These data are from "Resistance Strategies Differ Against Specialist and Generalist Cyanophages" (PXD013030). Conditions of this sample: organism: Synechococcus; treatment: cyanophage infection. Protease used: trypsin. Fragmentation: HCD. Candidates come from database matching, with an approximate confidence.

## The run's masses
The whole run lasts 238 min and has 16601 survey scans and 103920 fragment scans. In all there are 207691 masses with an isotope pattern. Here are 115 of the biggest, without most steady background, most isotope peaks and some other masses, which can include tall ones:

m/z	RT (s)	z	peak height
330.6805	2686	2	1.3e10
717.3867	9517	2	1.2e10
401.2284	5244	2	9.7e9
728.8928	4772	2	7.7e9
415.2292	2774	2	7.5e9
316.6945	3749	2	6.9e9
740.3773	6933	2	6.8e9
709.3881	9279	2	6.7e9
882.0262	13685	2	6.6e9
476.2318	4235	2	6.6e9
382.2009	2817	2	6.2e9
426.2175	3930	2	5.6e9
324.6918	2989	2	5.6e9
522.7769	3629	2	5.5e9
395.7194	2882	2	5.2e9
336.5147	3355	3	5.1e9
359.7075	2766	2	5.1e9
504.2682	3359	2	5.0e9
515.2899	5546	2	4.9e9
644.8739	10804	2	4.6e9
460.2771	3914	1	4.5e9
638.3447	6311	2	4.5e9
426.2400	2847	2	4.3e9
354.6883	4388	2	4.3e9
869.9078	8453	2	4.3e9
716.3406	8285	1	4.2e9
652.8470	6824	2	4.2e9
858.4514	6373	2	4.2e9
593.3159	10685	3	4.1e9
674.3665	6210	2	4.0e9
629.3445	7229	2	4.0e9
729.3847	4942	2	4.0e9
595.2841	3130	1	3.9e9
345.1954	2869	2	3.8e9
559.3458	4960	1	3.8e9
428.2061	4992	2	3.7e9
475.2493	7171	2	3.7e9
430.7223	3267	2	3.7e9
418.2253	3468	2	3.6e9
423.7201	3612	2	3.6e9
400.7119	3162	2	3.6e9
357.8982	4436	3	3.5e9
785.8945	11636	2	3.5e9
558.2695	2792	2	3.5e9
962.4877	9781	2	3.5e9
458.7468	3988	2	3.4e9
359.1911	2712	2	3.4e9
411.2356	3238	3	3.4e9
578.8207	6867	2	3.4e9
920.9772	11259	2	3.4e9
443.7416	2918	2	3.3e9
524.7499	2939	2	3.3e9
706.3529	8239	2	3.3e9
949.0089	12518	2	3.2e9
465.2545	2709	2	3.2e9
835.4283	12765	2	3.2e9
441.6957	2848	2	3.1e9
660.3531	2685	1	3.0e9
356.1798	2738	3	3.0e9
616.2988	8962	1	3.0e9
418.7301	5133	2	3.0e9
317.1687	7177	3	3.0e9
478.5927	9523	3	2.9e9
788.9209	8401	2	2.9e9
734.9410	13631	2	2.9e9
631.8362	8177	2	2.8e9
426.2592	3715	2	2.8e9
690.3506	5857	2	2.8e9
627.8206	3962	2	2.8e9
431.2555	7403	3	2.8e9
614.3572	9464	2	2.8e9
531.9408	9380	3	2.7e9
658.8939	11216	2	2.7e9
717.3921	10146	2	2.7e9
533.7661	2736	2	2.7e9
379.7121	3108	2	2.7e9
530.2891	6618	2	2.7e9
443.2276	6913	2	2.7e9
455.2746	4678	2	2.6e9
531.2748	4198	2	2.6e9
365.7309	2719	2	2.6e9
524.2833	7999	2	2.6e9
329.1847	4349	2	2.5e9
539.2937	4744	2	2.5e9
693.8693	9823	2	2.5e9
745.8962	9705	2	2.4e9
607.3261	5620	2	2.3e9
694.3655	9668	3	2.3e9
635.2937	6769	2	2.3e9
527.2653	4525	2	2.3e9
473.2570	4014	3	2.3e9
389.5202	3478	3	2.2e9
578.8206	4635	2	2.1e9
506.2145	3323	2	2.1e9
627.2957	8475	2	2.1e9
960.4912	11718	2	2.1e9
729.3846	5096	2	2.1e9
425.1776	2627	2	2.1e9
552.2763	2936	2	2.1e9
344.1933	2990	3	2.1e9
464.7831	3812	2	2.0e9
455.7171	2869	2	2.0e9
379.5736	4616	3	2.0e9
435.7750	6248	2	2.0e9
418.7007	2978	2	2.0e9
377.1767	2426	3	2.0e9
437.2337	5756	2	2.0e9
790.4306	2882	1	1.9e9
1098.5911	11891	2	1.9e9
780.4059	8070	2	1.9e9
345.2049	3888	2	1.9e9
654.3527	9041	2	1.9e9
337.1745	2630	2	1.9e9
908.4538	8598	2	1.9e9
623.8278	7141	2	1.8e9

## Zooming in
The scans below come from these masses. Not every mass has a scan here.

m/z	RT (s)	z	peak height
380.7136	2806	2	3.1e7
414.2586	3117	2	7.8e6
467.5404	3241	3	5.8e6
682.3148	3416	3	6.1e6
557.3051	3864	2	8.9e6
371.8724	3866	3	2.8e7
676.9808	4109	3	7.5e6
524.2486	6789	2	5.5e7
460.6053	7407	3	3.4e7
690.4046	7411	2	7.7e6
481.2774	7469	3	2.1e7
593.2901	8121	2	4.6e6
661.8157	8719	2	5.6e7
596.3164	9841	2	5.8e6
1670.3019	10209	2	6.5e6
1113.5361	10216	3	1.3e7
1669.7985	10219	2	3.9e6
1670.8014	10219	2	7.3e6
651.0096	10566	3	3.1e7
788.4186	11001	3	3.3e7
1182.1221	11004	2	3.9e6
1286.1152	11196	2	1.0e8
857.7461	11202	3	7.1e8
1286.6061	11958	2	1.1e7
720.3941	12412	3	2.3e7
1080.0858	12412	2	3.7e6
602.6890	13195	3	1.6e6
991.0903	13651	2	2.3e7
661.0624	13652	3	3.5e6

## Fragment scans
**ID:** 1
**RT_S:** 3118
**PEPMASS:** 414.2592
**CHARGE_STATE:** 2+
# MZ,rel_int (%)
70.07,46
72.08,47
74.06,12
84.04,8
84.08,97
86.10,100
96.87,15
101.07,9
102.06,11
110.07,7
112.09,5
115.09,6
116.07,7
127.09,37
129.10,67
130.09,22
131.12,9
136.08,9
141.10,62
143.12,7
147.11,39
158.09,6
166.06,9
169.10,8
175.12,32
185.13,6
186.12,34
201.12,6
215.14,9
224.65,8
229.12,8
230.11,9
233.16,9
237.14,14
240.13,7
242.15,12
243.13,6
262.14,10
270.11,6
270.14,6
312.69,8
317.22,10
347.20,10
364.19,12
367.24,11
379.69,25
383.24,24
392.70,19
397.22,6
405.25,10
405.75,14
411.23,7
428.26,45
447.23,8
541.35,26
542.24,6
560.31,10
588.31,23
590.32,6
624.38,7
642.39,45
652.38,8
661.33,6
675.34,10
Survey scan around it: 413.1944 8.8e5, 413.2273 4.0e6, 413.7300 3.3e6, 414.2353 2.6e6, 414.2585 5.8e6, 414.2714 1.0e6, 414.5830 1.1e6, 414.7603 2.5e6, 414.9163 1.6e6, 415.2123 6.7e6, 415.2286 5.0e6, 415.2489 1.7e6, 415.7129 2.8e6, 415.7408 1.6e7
Top hit: (+57.02)-KTIPGVR 0.50 or K(+57.02)TIPGVR 0.40
The peaks do not settle the modification site.
Fragment matches, taking the likeliest candidate:
immonium L/I: 86.10
immonium K-NH3: 84.08
immonium V: 72.08
immonium P: 70.07
y4: 428.26
y6: 642.39
b1: 186.12
y1: 175.12
y5: 541.35
prec-NH3(2+): 405.75
immonium T: 74.06
prec-H2O(2+): 405.25
y6-H2O(2+): 312.69
y4-NH3: 411.23
y6-H2O: 624.38
y1-NH3: 158.09
b2-NH3: 270.14
immonium R-NH3: 112.09

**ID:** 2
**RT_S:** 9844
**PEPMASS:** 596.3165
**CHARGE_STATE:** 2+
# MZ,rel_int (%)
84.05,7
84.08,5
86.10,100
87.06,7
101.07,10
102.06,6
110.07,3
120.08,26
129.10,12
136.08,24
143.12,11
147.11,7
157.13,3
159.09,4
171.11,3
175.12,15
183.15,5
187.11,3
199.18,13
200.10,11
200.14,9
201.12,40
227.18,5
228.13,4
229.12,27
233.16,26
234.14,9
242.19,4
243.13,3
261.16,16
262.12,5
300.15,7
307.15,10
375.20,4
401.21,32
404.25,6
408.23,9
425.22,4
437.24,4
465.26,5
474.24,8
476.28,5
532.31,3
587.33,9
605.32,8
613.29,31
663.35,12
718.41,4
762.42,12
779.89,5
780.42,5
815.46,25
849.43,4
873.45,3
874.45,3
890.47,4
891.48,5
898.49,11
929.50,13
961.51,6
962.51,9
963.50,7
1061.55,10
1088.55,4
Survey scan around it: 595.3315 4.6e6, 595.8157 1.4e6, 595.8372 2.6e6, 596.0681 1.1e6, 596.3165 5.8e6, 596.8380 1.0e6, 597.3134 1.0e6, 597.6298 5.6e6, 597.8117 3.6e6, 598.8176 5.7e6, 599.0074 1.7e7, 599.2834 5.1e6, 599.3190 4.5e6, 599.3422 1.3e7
Top hit: DLAQVMQGISK with an M+2 precursor 0.90
Fragment matches:
immonium L/I: 86.10
a2: 201.12
b2: 229.12
y7: 762.42
y1-H2O: 129.10
y6: 663.35
immonium Q: 101.07
y2: 234.14
y9+i: 962.51
immonium Q-NH3: 84.05
b3: 300.15
y1: 147.11
y9: 961.51
y4: 404.25
immonium K-NH3: 84.08
y8+i: 891.48
y8: 890.47
y5: 532.31
y8-NH3: 873.45

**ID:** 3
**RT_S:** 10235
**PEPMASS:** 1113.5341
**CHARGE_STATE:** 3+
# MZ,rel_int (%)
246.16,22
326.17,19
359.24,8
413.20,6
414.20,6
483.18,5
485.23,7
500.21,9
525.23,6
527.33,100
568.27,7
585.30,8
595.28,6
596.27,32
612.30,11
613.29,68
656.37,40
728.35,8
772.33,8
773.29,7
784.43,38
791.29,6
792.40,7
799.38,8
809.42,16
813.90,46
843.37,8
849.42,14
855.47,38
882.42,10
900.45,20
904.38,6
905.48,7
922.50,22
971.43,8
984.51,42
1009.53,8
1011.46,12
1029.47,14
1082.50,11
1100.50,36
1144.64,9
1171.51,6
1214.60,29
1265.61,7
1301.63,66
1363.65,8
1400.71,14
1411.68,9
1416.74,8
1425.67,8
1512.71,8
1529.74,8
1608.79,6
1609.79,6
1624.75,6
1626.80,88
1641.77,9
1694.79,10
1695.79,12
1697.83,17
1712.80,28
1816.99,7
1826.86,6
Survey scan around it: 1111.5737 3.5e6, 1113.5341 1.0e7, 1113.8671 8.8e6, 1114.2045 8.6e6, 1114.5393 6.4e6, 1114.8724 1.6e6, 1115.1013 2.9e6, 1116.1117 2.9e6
Top hit: AAQDNLPVLSDTDATEAPEVSTEEAQEPALAR 0.99
Fragment matches:
y5: 527.33
y15: 1626.80
b6: 613.29
y12: 1301.63
y15(2+): 813.90
y9: 984.51
y6: 656.37
y8: 855.47
y7: 784.43
b6-NH3: 596.27
y11: 1214.60
b17: 1712.80
b9: 922.50
y2: 246.16
int(PEV): 326.17
y16: 1697.83
b8: 809.42
y16(2+): 849.42
y13: 1400.71
b17-NH3: 1695.79
b17-H2O: 1694.79
b16: 1641.77
b14: 1411.68
b5: 500.21
b10: 1009.53
y26(2+): 1363.65
y3: 359.24
a6: 585.30
y14: 1529.74
b15: 1512.71
y17: 1826.86
y15-H2O+i: 1609.79
int(PEVS): 413.20
y15-H2O: 1608.79
b6-H2O: 595.28
b5-NH3: 483.18

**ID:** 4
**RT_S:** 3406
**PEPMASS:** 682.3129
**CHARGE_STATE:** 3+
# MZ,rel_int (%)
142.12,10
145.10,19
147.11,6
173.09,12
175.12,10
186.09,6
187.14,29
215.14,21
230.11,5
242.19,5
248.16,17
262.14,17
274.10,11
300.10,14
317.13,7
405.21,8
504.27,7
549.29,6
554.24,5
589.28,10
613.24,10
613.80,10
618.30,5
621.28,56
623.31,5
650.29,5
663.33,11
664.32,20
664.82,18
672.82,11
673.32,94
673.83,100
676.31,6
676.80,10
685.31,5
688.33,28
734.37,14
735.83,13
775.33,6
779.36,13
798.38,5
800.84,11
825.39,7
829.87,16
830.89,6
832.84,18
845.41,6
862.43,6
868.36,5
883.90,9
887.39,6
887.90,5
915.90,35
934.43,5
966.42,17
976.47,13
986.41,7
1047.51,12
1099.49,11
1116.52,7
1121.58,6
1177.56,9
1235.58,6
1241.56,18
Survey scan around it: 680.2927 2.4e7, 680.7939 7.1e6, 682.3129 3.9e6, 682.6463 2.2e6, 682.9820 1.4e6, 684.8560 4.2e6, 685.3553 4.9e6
Top hit: ITGDTSTQPM(+15.99)ATHPGETER 0.99
Fragment matches:
y11(2+): 621.28
y17(2+): 915.90
a2: 187.14
y6: 688.33
b2: 215.14
y11: 1241.56
y18(2+): 966.42
y15(2+): 829.87
y13(2+): 735.83
y14(2+): 779.36
int(TGD): 274.10
y12-NH3(2+): 676.80
y1: 175.12
y11-CH4SO(2+): 589.28
y17-CH4SO(2+): 883.90
y11-CH4SO: 1177.56
y3: 405.21
y7: 825.39
y16(2+): 887.39
b7: 676.31
y18-CH4SO(2+): 934.43
y12(2+): 685.31
int(PM(+15.99)ATH): 554.24

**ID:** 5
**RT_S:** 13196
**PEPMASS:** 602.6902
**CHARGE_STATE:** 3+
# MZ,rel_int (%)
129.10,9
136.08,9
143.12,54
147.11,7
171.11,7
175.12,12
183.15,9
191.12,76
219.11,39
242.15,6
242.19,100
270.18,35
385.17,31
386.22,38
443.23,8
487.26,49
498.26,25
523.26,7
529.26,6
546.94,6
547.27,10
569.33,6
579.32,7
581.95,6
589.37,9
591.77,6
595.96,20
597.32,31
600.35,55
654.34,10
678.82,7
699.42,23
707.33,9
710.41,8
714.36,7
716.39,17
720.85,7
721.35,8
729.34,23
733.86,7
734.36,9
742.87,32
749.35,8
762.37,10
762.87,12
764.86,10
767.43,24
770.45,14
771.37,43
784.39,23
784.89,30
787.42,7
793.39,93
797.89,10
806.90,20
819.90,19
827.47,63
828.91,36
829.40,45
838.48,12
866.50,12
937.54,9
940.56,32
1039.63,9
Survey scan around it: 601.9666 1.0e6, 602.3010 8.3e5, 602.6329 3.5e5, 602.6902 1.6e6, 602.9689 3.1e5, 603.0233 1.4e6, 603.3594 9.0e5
Top hit: (+57.02)-LVPTADLVIGAVLTPGGR 0.85
Fragment matches:
a2: 242.19
y9: 827.47
y6: 600.35
a1: 143.12
y5: 487.26
y4: 386.22
b2: 270.18
y10: 940.56
int(PTAD): 385.17
int(PTADLV): 597.32
int(PTADL): 498.26
b7: 767.43
y7: 699.42
y8: 770.45
y1: 175.12
b8: 866.50
b6: 654.34
y11: 1039.63
b1: 171.11
int(IGA): 242.15

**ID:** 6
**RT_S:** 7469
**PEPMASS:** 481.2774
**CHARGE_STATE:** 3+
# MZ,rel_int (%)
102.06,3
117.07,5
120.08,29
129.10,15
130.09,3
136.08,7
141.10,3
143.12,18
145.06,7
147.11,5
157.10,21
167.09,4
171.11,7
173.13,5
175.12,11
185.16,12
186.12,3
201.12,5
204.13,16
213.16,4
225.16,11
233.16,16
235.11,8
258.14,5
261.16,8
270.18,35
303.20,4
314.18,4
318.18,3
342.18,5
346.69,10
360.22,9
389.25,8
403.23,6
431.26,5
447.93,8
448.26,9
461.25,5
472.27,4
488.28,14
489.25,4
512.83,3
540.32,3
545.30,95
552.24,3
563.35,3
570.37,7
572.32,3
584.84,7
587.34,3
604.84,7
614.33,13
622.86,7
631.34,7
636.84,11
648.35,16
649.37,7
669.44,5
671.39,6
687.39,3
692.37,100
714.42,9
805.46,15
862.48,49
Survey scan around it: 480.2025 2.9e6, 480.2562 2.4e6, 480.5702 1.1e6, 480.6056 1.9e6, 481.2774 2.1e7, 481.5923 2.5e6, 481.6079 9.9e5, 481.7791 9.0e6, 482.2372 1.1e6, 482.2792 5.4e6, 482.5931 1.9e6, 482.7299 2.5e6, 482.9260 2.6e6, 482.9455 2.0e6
Top hit: SGGNTLELVGKPIR with an M+1 precursor 0.55
Fragment matches:
y1: 175.12
b2: 145.06
y5: 570.37
y6: 669.44
a2: 117.07
y9(2+): 512.83
y10(2+): 563.35
immonium E: 102.06

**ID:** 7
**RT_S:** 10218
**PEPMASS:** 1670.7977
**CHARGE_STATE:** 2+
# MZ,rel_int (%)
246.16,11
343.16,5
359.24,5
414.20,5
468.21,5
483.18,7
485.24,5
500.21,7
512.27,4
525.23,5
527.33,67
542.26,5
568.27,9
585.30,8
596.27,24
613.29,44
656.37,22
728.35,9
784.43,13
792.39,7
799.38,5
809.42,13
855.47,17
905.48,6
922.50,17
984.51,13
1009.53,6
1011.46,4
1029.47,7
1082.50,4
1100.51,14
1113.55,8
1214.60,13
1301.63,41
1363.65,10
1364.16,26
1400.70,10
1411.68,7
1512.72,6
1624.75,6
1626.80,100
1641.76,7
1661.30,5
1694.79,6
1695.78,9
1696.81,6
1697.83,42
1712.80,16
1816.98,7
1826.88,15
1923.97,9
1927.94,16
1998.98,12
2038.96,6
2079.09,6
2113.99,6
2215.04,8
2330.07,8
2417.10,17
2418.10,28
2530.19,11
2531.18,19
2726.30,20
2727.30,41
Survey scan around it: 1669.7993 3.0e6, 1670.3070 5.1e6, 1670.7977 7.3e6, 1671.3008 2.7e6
Top hit: AAQDNLPVLSDTDATEAPEVSTEEAQEPALAR with an M+2 precursor 0.99
Fragment matches:
y15: 1626.80
y5: 527.33
b6: 613.29
y16: 1697.83
y26+i: 2727.30
y12: 1301.63
y23+i: 2418.10
y26(2+)+i: 1364.16
b6-NH3: 596.27
y6: 656.37
y26: 2726.30
y24+i: 2531.18
y23: 2417.10
y8: 855.47
b9: 922.50
y18: 1927.94
b17: 1712.80
y17: 1826.88
b8: 809.42
y7: 784.43
y11: 1214.60
y9: 984.51
y19: 1998.98
y24: 2530.19
y2: 246.16
y13: 1400.70
y26(2+): 1363.65
b17-NH3: 1695.78
y10: 1113.55
y22: 2330.07
a6: 585.30
y21: 2215.04
b5: 500.21
b8-NH3: 792.39
b14: 1411.68
b16: 1641.76
b5-NH3: 483.18
b17-H2O: 1694.79
y20: 2113.99
b10: 1009.53
b9-NH3: 905.48
b15: 1512.72
y3: 359.24
prec-NH3(2+): 1661.30
int(DNL): 343.16
int(PVLSD): 512.27

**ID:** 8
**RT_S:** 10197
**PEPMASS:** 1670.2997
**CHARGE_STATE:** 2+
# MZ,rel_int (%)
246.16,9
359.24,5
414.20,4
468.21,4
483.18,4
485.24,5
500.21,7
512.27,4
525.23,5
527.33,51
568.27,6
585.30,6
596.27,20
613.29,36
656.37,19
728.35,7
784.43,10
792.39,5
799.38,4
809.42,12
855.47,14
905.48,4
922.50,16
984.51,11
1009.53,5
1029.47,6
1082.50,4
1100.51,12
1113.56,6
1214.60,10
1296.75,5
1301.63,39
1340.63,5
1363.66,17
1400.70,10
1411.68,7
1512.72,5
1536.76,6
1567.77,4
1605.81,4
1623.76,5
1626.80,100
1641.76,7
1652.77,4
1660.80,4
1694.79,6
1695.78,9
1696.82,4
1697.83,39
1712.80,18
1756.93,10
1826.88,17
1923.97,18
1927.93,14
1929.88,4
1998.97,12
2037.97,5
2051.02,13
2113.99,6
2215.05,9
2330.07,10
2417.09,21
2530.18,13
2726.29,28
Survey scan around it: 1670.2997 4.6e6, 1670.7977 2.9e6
Top hit: AAQDNLPVLSDTDATEAPEVSTEEAQEPALAR with an M+1 precursor 0.99
Fragment matches:
y15: 1626.80
y5: 527.33
y12: 1301.63
y16: 1697.83
b6: 613.29
y26: 2726.29
y23: 2417.09
b6-NH3: 596.27
y6: 656.37
b17: 1712.80
y26(2+): 1363.66
y17: 1826.88
b9: 922.50
y18: 1927.93
y8: 855.47
y24: 2530.18
y19: 1998.97
b8: 809.42
y9: 984.51
y7: 784.43
y11: 1214.60
y13: 1400.70
y22: 2330.07
y21: 2215.05
y2: 246.16
b17-NH3: 1695.78
b16: 1641.76
b14: 1411.68
b5: 500.21
a6: 585.30
b17-H2O: 1694.79
y20: 2113.99
y10: 1113.56
y3: 359.24
b20: 2037.97
b13: 1340.63
b16-H2O: 1623.76
b10: 1009.53
b8-NH3: 792.39
b15: 1512.72
int(PVLSD): 512.27
b5-NH3: 483.18
prec-H2O(2+): 1660.80

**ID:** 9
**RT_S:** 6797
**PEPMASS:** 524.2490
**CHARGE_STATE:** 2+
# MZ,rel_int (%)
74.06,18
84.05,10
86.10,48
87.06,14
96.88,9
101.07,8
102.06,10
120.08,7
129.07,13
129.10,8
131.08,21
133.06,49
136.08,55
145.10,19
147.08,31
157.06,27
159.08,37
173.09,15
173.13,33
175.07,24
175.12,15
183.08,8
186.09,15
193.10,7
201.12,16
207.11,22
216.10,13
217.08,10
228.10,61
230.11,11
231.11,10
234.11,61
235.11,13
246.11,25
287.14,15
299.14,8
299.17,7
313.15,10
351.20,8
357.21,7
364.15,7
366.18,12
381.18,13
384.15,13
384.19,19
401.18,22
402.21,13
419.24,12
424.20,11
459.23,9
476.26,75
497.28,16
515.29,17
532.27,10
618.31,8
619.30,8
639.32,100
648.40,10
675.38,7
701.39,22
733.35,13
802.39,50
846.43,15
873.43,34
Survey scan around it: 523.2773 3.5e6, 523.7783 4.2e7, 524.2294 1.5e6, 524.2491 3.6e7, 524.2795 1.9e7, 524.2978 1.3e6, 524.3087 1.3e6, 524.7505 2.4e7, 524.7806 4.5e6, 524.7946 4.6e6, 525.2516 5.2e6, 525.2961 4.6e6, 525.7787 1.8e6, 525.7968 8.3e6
Top hit: SSAYYGPFR 0.99
Fragment matches:
y5: 639.32
y4: 476.26
b3-H2O: 228.10
immonium Y: 136.08
y6: 802.39
int(SA): 159.08
y7: 873.43
a2: 147.08
b2-H2O: 157.06
b3: 246.11
b2: 175.07
int(AY-CO): 207.11
int(SA-CO): 131.08
y1: 175.12
int(AY): 235.11
y3: 419.24
y4-NH3: 459.23
immonium F: 120.08

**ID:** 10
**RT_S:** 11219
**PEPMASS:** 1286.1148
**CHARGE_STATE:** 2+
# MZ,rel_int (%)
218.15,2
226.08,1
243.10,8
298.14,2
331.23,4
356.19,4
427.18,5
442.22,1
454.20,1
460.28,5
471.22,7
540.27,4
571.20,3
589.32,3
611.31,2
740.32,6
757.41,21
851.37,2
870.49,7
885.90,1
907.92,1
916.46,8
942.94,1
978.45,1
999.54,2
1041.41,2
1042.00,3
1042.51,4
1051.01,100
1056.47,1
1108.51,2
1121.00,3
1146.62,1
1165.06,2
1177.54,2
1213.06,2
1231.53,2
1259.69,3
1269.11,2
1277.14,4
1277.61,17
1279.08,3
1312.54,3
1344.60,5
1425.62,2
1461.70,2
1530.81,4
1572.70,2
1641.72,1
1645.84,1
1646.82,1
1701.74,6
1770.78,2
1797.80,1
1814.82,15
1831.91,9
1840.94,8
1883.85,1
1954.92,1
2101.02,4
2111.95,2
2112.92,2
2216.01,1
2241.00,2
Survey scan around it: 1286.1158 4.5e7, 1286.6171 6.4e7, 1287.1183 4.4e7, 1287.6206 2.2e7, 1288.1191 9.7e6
Top hit: NQIDPGDGEDRDLFELPAEELAK 0.99
Fragment matches:
y19(2+): 1051.01
y7: 757.41
prec-NH3(2+): 1277.61
b16: 1814.82
y16: 1831.91
y16(2+): 916.46
b4: 471.22
y8: 870.49
b7: 740.32
b15: 1701.74
int(PAEE): 427.18
y4: 460.28
y19: 2101.02
y13: 1530.81
y3: 331.23
y19-H2O(2+)+i: 1042.51
b3: 356.19
int(PAEEL): 540.27
y11: 1259.69
b20(2+): 1121.00
b12: 1312.54
y5: 589.32
y19-H2O(2+): 1042.00
int(PGDGED): 571.20
int(PAEELA): 611.31
b22(2+): 1213.06
b21(2+): 1177.54
int(PAE): 298.14
b19: 2111.95
y9: 999.54
y20(2+): 1108.51
b10: 1041.41
y21(2+): 1165.06
b14: 1572.70
b20: 2241.00
b15(2+): 851.37
b13: 1425.62
y10: 1146.62
b16(2+): 907.92
b19(2+): 1056.47
y14: 1645.84
b4-NH3: 454.20
b16-NH3: 1797.80
y20: 2216.01

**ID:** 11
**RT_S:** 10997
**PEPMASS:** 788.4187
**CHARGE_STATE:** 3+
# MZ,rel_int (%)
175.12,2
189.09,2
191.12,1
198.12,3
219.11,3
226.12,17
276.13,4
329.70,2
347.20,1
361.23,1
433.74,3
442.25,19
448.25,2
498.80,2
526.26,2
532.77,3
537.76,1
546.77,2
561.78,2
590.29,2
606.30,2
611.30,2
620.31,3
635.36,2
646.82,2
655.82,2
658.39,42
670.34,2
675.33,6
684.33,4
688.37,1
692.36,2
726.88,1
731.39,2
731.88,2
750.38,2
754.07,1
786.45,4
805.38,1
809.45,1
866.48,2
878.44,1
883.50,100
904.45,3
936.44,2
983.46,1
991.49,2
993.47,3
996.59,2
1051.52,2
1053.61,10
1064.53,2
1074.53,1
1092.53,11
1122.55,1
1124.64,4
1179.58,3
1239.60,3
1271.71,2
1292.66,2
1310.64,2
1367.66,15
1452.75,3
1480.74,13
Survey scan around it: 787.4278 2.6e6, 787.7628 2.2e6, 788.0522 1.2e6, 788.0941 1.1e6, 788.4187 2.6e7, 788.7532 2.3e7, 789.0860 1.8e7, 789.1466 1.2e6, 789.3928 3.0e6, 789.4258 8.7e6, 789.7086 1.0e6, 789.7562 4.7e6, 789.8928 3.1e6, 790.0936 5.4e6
Top hit: TSPVLHN(+0.98)GEGVFAGLPQPLTATR 0.95
Fragment matches:
y8: 883.50
y6: 658.39
y8(2+): 442.25
int(PQ): 226.12
b14: 1367.66
b15: 1480.74
b11: 1092.53
y10: 1053.61
b14-H2O(2+): 675.33
int(FAG): 276.13
b14(2+): 684.33
y7: 786.45
y11: 1124.64
b10: 993.47
int(PQ-CO): 198.12
a15: 1452.75
b12: 1239.60
int(FA): 219.11
b12(2+): 620.31
y8-NH3(2+): 433.74
b11(2+): 546.77
b13: 1310.64
y4: 448.25
y1: 175.12
y9: 996.59
b13-H2O(2+): 646.82
y6(2+): 329.70
b12-H2O(2+): 611.30
b7: 750.38
y12: 1271.71
b13(2+): 655.82
a11: 1064.53
y8-NH3: 866.48
b9: 936.44
b2: 189.09
y9(2+): 498.80
y3: 347.20
b11-H2O: 1074.53
int(FA-CO): 191.12
b11-H2O(2+): 537.76

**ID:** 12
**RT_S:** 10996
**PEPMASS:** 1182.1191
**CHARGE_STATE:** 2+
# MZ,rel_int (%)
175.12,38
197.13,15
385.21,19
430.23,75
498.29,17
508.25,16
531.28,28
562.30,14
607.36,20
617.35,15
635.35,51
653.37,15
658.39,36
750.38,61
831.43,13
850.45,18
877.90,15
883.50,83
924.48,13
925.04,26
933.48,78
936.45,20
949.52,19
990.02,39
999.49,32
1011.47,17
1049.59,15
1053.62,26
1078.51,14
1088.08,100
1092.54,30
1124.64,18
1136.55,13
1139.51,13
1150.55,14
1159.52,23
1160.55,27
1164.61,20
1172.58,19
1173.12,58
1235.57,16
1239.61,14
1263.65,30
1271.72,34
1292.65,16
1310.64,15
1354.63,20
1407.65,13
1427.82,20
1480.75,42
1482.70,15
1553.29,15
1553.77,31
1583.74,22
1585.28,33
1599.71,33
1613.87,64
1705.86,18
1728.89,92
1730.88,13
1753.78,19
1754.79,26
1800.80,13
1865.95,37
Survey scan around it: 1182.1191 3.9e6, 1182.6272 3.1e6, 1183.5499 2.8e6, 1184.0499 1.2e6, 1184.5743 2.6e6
Same neutral mass as scan 11, at another charge and at about the same time. Shared peaks include scan 11's b13, b15, y1, y6, y8, y10, y11 and y12.
Top hit: TSPVLHN(+0.98)GEGVFAGLPQPLTATR 0.99
Fragment matches:
y21(2+): 1088.08
y17: 1728.89
y8: 883.50
y18(2+): 933.48
y16: 1613.87
b7: 750.38
prec-H2O(2+): 1173.12
b6: 635.35
b15: 1480.75
y19(2+): 990.02
y1: 175.12
y18: 1865.95
y6: 658.39
y12: 1271.72
b11: 1092.54
y10: 1053.62
a6: 607.36
b9: 936.45
b4: 385.21
y11: 1124.64
b17: 1705.86
b5: 498.29
b13: 1310.64
int(PV): 197.13
b6-H2O: 617.35
b12: 1239.61
int(PVLHN(+0.98)): 562.30
y18-H2O(2+): 924.48

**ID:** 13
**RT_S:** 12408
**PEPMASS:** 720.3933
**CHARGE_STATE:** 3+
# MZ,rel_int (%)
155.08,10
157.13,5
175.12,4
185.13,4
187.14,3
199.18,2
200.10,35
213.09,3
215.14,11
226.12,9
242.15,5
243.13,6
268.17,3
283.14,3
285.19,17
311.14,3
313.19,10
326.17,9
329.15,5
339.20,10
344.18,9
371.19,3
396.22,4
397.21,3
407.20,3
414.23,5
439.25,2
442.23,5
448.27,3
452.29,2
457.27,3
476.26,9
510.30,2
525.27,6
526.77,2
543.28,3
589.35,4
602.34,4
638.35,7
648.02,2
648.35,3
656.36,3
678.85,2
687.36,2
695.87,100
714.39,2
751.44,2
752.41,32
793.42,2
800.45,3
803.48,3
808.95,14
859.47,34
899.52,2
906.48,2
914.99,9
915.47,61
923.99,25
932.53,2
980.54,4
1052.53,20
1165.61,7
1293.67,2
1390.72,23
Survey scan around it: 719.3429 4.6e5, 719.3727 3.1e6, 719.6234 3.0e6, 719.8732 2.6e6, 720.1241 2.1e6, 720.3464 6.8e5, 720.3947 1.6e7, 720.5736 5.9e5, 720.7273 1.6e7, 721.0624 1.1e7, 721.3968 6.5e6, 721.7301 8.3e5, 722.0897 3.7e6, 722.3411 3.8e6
Top hit: AGALETLLPQLHPSELWQR 0.99
Fragment matches:
y11(2+): 695.87
y7: 915.47
b3: 200.10
y14(2+): 859.47
y12(2+): 752.41
y15(2+): 923.99
y11: 1390.72
y8: 1052.53
a4: 285.19
y13(2+): 808.95
int(TL): 215.14
int(LPQ): 339.20
b4: 313.19
int(PQLH): 476.26
y15-H2O(2+): 914.99
int(LET-H2O): 326.17
int(LET): 344.18
int(PQ): 226.12
b7-H2O: 638.35
y9: 1165.61
int(LE): 243.13
b6-H2O: 525.27
int(AL-CO): 157.13
b5: 442.23
int(QL): 242.15
a5: 414.23
int(AL): 185.13
y16(2+): 980.54
y4: 602.34
y1: 175.12
b7: 656.36
b6: 543.28
int(TL-CO): 187.14
int(GALE): 371.19
int(LETL): 457.27
y8(2+): 526.77
int(LLPQ): 452.29
y10: 1293.67
prec-H2O(3+): 714.39
b8-H2O: 751.44

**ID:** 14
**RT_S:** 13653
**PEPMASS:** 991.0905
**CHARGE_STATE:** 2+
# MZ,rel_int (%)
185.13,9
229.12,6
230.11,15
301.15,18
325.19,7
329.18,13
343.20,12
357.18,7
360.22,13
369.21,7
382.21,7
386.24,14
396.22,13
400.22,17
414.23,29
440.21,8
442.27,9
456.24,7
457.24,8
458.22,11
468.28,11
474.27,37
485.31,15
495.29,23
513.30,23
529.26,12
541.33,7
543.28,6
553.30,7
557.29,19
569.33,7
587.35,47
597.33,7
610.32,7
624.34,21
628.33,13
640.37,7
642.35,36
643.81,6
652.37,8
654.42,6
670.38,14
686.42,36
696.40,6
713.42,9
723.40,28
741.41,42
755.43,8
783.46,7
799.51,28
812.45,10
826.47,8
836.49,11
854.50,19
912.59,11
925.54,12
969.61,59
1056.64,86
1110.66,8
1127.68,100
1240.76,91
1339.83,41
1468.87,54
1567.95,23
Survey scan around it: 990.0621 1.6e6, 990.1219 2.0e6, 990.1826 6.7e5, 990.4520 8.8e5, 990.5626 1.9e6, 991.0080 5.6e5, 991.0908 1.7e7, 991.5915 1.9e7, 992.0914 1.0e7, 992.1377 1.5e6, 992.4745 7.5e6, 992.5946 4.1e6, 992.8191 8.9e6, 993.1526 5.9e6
Top hit: LATGAVEVLASGIIVLNNVK 0.99
Fragment matches:
y11: 1127.68
y12: 1240.76
y10: 1056.64
y9: 969.61
y14: 1468.87
y5: 587.35
b8: 741.41
y13: 1339.83
y4: 474.27
y6: 686.42
b7: 642.35
b5: 414.23
b8-H2O: 723.40
y7: 799.51
b6: 513.30
b6-H2O: 495.29
y15: 1567.95
b7-H2O: 624.34
b9: 854.50
int(ATGA): 301.15
a6: 485.31
int(ATG): 230.11
a5: 386.24
int(TGAV): 329.18
b5-H2O: 396.22
y3: 360.22
b10: 925.54
b4: 343.20
y8: 912.59
b9-H2O: 836.49
a8: 713.42
b2: 185.13
y4-NH3: 457.24
y11-NH3: 1110.66
b4-H2O: 325.19
int(GAVE): 357.18
int(VE): 229.12

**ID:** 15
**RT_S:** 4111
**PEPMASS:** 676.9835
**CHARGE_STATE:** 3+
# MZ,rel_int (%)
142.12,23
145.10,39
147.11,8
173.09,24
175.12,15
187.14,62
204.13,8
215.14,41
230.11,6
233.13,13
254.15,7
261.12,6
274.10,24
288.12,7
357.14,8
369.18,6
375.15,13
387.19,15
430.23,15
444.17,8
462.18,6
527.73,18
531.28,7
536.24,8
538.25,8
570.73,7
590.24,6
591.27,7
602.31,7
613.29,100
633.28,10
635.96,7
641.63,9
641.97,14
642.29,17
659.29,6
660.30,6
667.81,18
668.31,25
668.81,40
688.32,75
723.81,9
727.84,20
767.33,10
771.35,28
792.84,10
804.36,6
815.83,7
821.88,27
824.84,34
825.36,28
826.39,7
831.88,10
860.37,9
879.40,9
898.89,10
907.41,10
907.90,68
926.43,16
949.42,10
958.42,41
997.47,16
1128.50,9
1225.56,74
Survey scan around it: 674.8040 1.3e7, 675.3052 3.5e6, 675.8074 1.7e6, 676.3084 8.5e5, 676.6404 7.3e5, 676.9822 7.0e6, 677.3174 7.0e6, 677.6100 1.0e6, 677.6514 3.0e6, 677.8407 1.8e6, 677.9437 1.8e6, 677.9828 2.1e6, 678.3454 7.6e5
Compared with scan 4, the neutral mass is about 15.99 Da lighter. Recurring here: scan 4's b2, y1 and y6. Moved by the same mass, divided by the ion's charge: scan 4's y11 to 1225.56, y11(2+) to 613.29, y13(2+) to 727.84, y14(2+) to 771.35, y15(2+) to 821.88.
Top hit: ITGDTSTQPMATHPGETER 0.99
Fragment matches:
y11(2+): 613.29
y6: 688.32
y11: 1225.56
y17(2+): 907.90
a2: 187.14
y18(2+): 958.42
b2: 215.14
y12-NH3(2+): 668.81
int(AT-CO): 145.10
y14(2+): 771.35
y15(2+): 821.88
y12-H2O(2+): 668.31
int(TGD): 274.10
int(AT): 173.09
y13(2+): 727.84
y9: 997.47
y8: 926.43
y1: 175.12
b4: 387.19
int(TGDT): 375.15
y17-H2O(2+): 898.89
y18-H2O(2+): 949.42
y16(2+): 879.40
y5: 591.27
b3-H2O: 254.15
int(GET): 288.12
b4-H2O: 369.18
int(TQ): 230.11

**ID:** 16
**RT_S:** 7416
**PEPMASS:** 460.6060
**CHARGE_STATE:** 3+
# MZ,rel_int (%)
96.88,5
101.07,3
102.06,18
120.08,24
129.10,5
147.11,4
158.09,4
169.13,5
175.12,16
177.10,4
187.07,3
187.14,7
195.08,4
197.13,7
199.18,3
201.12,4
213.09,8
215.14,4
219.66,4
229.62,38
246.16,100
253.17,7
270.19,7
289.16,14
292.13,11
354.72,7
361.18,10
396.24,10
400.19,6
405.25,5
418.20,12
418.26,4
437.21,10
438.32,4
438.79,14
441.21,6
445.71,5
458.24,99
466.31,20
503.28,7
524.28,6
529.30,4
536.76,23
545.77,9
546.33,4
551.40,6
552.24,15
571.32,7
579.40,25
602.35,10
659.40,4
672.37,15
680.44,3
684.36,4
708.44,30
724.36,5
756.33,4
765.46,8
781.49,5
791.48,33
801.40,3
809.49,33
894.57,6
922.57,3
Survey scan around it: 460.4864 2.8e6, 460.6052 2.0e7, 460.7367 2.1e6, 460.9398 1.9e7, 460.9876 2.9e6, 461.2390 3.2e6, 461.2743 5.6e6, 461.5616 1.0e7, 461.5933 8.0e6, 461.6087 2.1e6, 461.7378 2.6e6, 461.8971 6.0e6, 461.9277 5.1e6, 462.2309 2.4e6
Top hit: IRPVLETLPDAR 0.99
Fragment matches:
y2: 246.16
y4: 458.24
y4(2+): 229.62
b7: 809.49
b7-H2O: 791.48
b6: 708.44
b5: 579.40
b4: 466.31
immonium E: 102.06
y1: 175.12
y6: 672.37
y3: 361.18
b7-H2O(2+): 396.24
int(PD): 213.09
b2-NH3: 253.17
y5: 571.32
b6(2+): 354.72
int(TL-CO): 187.14
b2: 270.19
int(PV): 197.13
y4-NH3: 441.21
a8: 894.57
a5: 551.40
a7: 781.49
b7(2+): 405.25
int(PV-CO): 169.13
int(TL): 215.14
y1-NH3: 158.09
a4: 438.32
b8: 922.57
y7: 801.40
a6: 680.44
int(DA): 187.07
Probable second peptide in the scan: KAQLGEGFDFDR [z=3] - y3 437.21, y4 552.24, b7 684.36, y6 756.33

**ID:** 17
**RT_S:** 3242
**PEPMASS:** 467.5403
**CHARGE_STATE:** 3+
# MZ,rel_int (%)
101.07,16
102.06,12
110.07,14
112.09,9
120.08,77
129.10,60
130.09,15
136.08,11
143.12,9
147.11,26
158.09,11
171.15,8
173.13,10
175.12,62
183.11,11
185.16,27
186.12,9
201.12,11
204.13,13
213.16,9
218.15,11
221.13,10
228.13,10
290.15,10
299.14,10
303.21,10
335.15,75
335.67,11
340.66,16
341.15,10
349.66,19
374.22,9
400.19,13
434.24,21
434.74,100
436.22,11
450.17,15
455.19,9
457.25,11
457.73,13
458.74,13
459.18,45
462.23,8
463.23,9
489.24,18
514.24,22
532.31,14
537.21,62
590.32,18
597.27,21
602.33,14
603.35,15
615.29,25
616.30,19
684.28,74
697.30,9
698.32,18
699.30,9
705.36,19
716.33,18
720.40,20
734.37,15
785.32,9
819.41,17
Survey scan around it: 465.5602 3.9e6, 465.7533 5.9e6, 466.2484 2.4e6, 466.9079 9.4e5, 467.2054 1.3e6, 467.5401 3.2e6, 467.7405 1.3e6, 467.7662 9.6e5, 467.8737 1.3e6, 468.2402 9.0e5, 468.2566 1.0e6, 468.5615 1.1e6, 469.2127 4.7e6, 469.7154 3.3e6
Top hit: NRENTTFSDC(+57.02)R with an M+1 precursor 0.99
Fragment matches:
immonium F: 120.08
y2: 335.15
y5: 684.28
y4: 537.21
y1: 175.12
b5: 615.29
b4: 514.24
b5-H2O: 597.27
b6-H2O(2+): 349.66
b6-H2O: 698.32
b6: 716.33
b3: 400.19
immonium E: 102.06
y1-NH3: 158.09
b5-H2O(2+): 299.14
y6: 785.32
immonium R-NH3: 112.09

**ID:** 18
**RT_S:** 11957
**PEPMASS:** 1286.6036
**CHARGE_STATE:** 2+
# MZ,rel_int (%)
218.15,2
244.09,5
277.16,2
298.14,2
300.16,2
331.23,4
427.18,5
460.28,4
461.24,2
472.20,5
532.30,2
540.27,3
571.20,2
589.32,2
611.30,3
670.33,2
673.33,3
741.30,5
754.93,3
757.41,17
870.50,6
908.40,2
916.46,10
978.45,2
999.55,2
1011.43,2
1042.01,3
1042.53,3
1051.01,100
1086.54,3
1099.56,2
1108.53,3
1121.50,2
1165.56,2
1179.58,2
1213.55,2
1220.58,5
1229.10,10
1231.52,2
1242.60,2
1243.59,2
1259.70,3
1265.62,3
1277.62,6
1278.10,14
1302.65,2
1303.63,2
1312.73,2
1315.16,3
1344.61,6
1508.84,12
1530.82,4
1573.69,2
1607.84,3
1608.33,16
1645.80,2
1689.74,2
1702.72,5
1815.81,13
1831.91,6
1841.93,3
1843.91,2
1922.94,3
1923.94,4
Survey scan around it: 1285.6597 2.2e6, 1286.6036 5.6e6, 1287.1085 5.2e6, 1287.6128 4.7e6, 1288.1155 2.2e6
Against scan 10, the neutral mass is about 0.98 Da heavier. Shared peaks include that scan's y7, y8, y9, y13, y16, y16(2+), y19(2+) and y20(2+). Shifted by that mass: that scan's b4 to 472.20, b7 to 741.30, b14 to 1573.69, b15 to 1702.72, b16 to 1815.81.
Top hit: N(+0.98)QIDPGDGEDRDLFELPAEELAK 0.98
Fragment matches:
y19(2+): 1051.01
y7: 757.41
prec-NH3(2+): 1278.10
b16: 1815.81
y22(2+): 1229.10
y16(2+): 916.46
y16: 1831.91
prec-H2O(2+): 1277.62
y8: 870.50
int(PAEE): 427.18
b15: 1702.72
y22-NH3(2+): 1220.58
b2: 244.09
b7: 741.30
b4: 472.20
y3: 331.23
y4: 460.28
y13: 1530.82
int(PAEEL): 540.27
y19-H2O(2+): 1042.01
y20(2+): 1108.53
int(PAEELA): 611.30
b20(2+): 1121.50
y2: 218.15
b14: 1573.69
b22(2+): 1213.55
int(PAE): 298.14
int(PGDGED): 571.20
b16(2+): 908.40
y9: 999.55
y5: 589.32

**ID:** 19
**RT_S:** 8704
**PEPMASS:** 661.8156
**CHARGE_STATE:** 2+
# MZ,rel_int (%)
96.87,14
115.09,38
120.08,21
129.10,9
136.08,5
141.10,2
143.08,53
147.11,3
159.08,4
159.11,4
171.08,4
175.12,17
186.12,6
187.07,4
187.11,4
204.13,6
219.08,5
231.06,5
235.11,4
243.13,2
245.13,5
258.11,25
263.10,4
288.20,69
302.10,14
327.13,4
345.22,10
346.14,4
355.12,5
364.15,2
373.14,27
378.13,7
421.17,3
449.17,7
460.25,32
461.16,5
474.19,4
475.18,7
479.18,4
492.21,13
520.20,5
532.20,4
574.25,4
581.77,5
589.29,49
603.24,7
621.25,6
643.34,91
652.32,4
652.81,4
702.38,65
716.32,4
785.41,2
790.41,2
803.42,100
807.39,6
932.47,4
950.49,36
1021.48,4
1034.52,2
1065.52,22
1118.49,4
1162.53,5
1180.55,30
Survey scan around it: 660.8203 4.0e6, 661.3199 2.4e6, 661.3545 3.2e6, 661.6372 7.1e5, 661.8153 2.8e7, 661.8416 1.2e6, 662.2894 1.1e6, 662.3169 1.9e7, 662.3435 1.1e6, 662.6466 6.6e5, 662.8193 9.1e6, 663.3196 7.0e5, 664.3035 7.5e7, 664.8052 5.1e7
Top hit: AADDFTLEGDLR 0.99
Fragment matches:
y7: 803.42
y2: 288.20
y6: 702.38
b2: 143.08
y5: 589.29
a2: 115.09
y8: 950.49
y4: 460.25
y10: 1180.55
b4: 373.14
b3: 258.11
y9: 1065.52
immonium F: 120.08
y1: 175.12
int(ADD): 302.10
a5: 492.21
int(DDF): 378.13
b6-H2O: 603.24
int(ADDF): 449.17
b6: 621.25
int(DD): 231.06
y10-H2O: 1162.53
y10-H2O(2+): 581.77
b4-H2O: 355.12
b5: 520.20
int(DDFT): 479.18
int(AD): 187.07
int(DFT-H2O): 346.14
int(DF): 263.10
prec-H2O(2+): 652.81
int(DF-CO): 235.11
int(AD-CO): 159.08
int(LE): 243.13
y7-H2O: 785.41
int(DFT): 364.15

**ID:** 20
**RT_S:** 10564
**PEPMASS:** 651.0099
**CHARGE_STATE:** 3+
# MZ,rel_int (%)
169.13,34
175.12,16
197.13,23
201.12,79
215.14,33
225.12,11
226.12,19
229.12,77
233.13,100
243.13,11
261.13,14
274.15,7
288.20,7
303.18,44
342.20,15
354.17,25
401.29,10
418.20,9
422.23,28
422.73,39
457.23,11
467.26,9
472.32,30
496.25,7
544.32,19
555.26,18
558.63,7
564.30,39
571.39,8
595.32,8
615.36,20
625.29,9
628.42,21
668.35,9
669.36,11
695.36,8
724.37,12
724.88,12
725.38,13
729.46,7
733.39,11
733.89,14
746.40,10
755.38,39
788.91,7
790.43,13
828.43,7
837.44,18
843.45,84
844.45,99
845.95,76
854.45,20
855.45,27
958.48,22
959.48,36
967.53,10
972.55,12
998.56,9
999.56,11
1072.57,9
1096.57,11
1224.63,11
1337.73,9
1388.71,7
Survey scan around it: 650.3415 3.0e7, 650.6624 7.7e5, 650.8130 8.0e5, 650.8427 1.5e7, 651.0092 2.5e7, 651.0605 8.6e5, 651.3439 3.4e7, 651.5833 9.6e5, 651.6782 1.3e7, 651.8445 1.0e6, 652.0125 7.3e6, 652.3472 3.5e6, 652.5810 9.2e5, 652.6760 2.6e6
Top hit: M(+15.99)LPQQLQELVSLHDQR 0.99
Fragment matches:
a2: 233.13
y14(2+): 845.95
y2: 303.18
y6: 755.38
y14(3+): 564.30
int(PQQ): 354.17
b2-CH4SO: 197.13
y7: 854.45
y4: 555.26
y1: 175.12
int(ELV): 342.20
b2: 261.13
y12(2+)+i: 733.89
y12-NH3(2+)+i: 725.38
int(PQQLQE): 724.37
y12-NH3(2+): 724.88
y11(2+): 669.36
y12(2+): 733.39
y9: 1096.57
y10: 1224.63
y8: 967.53
y5: 668.35
int(LPQQ): 467.26
y11: 1337.73
y3: 418.20
int(PQQLQ): 595.32
y13-NH3(2+): 788.91

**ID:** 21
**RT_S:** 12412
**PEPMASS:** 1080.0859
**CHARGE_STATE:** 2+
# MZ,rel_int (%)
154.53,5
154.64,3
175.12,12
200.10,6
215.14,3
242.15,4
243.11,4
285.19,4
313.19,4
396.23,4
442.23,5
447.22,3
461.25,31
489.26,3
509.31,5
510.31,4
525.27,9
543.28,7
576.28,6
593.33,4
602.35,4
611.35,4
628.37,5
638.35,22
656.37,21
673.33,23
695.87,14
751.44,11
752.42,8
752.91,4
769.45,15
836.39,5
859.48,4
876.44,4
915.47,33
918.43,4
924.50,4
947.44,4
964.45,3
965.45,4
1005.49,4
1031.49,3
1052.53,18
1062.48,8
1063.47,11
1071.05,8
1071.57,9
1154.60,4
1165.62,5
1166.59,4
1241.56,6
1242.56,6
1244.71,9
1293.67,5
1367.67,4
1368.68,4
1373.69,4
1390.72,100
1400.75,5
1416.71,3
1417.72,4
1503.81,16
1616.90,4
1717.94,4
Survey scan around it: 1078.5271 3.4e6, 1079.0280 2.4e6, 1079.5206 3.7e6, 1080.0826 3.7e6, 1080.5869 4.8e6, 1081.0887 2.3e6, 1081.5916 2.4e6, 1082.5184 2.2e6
The same neutral mass as scan 13, in a different charge state and at about the same time. Shared peaks include that scan's y4, y7, y8, y9, y10, y11, y11(2+) and y14(2+).
Top hit: AGALETLLPQLHPSELWQR 0.99
Fragment matches:
y11: 1390.72
y7: 915.47
b7-H2O: 638.35
b7: 656.37
y8: 1052.53
y12: 1503.81
b8: 769.45
y11(2+): 695.87
y1: 175.12
b8-H2O: 751.44
prec-NH3(2+): 1071.57
b6-H2O: 525.27
b12: 1244.71
b6: 543.28
b3: 200.10
b5: 442.23
a7: 628.37
y9: 1165.62
y10: 1293.67
int(QL): 242.15
y4: 602.35
b4: 313.19
y14(2+): 859.48
y13: 1616.90
a4: 285.19
y14: 1717.94
y11-NH3: 1373.69
int(TL): 215.14
y3: 489.26

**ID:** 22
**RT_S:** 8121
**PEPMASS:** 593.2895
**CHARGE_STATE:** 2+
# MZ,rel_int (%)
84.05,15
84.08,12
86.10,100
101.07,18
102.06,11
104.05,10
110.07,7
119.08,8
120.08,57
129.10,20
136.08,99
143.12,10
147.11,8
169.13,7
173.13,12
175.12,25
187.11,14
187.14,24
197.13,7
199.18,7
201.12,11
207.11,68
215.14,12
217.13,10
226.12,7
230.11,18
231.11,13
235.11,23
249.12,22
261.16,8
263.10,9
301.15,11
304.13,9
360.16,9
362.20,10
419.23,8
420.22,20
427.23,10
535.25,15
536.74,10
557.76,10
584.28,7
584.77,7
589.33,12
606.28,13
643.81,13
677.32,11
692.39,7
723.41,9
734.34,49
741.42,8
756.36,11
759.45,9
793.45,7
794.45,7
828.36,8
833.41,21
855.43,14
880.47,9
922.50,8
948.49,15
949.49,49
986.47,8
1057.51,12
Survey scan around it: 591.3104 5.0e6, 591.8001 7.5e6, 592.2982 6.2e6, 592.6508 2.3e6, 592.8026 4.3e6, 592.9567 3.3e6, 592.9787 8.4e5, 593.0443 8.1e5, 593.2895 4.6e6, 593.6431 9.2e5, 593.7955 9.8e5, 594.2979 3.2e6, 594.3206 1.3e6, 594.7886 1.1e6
Top hit: QAMVEQHTGGK 0.90
Fragment matches:
y1-H2O: 129.10
a1: 101.07
immonium E-H2O: 84.05
y8: 855.43
y2-NH3: 187.11
y10: 1057.51
immonium K-NH3: 84.08
y7: 756.36
immonium E: 102.06
y4: 362.20
immonium M: 104.05
y1: 147.11
y3: 261.16
y9: 986.47
prec-NH3(2+): 584.77
prec-H2O(2+): 584.28
immonium H: 110.07

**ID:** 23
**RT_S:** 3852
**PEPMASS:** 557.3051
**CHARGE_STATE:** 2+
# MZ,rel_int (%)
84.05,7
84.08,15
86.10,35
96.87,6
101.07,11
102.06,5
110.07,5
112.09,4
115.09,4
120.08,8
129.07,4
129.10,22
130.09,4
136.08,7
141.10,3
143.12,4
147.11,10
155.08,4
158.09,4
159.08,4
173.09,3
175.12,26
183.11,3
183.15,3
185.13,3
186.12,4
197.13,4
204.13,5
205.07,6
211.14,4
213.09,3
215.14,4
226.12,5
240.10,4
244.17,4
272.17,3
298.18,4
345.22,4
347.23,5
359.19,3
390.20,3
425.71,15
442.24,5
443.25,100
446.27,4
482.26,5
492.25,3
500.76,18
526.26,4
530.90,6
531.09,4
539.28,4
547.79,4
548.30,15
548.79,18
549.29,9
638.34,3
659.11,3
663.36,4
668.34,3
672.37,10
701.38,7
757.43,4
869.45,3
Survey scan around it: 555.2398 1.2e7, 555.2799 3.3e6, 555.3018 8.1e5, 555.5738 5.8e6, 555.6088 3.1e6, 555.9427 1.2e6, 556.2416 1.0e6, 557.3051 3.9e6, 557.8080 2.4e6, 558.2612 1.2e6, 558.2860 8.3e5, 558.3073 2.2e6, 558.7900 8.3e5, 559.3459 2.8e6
Top hit: LN(+0.98)GRPEGLTR 0.95
Fragment matches:
y8(2+): 443.25
immonium L/I: 86.10
y1: 175.12
prec-NH3(2+): 548.79
y9(2+): 500.76
prec-H2O(2+): 548.30
y6: 672.37
immonium E-H2O: 84.05
immonium E: 102.06
b4: 442.24
y1-NH3: 158.09
int(LT-H2O): 197.13
y4: 446.27
immonium R-NH3: 112.09
int(LT): 215.14
b6: 668.34
y9-NH3(2+): 492.25

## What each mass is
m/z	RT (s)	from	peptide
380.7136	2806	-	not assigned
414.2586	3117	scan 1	(+57.02)-KTIPGVR (site uncertain)
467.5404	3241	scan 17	NRENTTFSDC(+57.02)R with an M+1 precursor
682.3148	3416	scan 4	ITGDTSTQPM(+15.99)ATHPGETER
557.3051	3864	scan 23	LN(+0.98)GRPEGLTR
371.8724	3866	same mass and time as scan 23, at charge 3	LN(+0.98)GRPEGLTR
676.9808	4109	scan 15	ITGDTSTQPMATHPGETER
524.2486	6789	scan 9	SSAYYGPFR
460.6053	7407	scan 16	IRPVLETLPDAR
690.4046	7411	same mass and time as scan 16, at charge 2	IRPVLETLPDAR
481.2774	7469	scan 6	SGGNTLELVGKPIR with an M+1 precursor (uncertain)
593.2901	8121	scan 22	QAMVEQHTGGK
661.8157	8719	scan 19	AADDFTLEGDLR
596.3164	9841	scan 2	DLAQVMQGISK with an M+2 precursor
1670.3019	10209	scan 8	AAQDNLPVLSDTDATEAPEVSTEEAQEPALAR with an M+1 precursor
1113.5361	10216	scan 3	AAQDNLPVLSDTDATEAPEVSTEEAQEPALAR
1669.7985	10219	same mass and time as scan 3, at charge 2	AAQDNLPVLSDTDATEAPEVSTEEAQEPALAR
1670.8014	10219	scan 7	AAQDNLPVLSDTDATEAPEVSTEEAQEPALAR with an M+2 precursor
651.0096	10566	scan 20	M(+15.99)LPQQLQELVSLHDQR
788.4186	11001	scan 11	TSPVLHN(+0.98)GEGVFAGLPQPLTATR
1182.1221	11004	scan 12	TSPVLHN(+0.98)GEGVFAGLPQPLTATR
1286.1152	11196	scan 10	NQIDPGDGEDRDLFELPAEELAK
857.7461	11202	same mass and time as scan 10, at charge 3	NQIDPGDGEDRDLFELPAEELAK
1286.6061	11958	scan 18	N(+0.98)QIDPGDGEDRDLFELPAEELAK
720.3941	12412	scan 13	AGALETLLPQLHPSELWQR
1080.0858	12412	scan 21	AGALETLLPQLHPSELWQR
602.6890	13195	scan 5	(+57.02)-LVPTADLVIGAVLTPGGR
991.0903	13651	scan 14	LATGAVEVLASGIIVLNNVK
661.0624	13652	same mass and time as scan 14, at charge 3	LATGAVEVLASGIIVLNNVK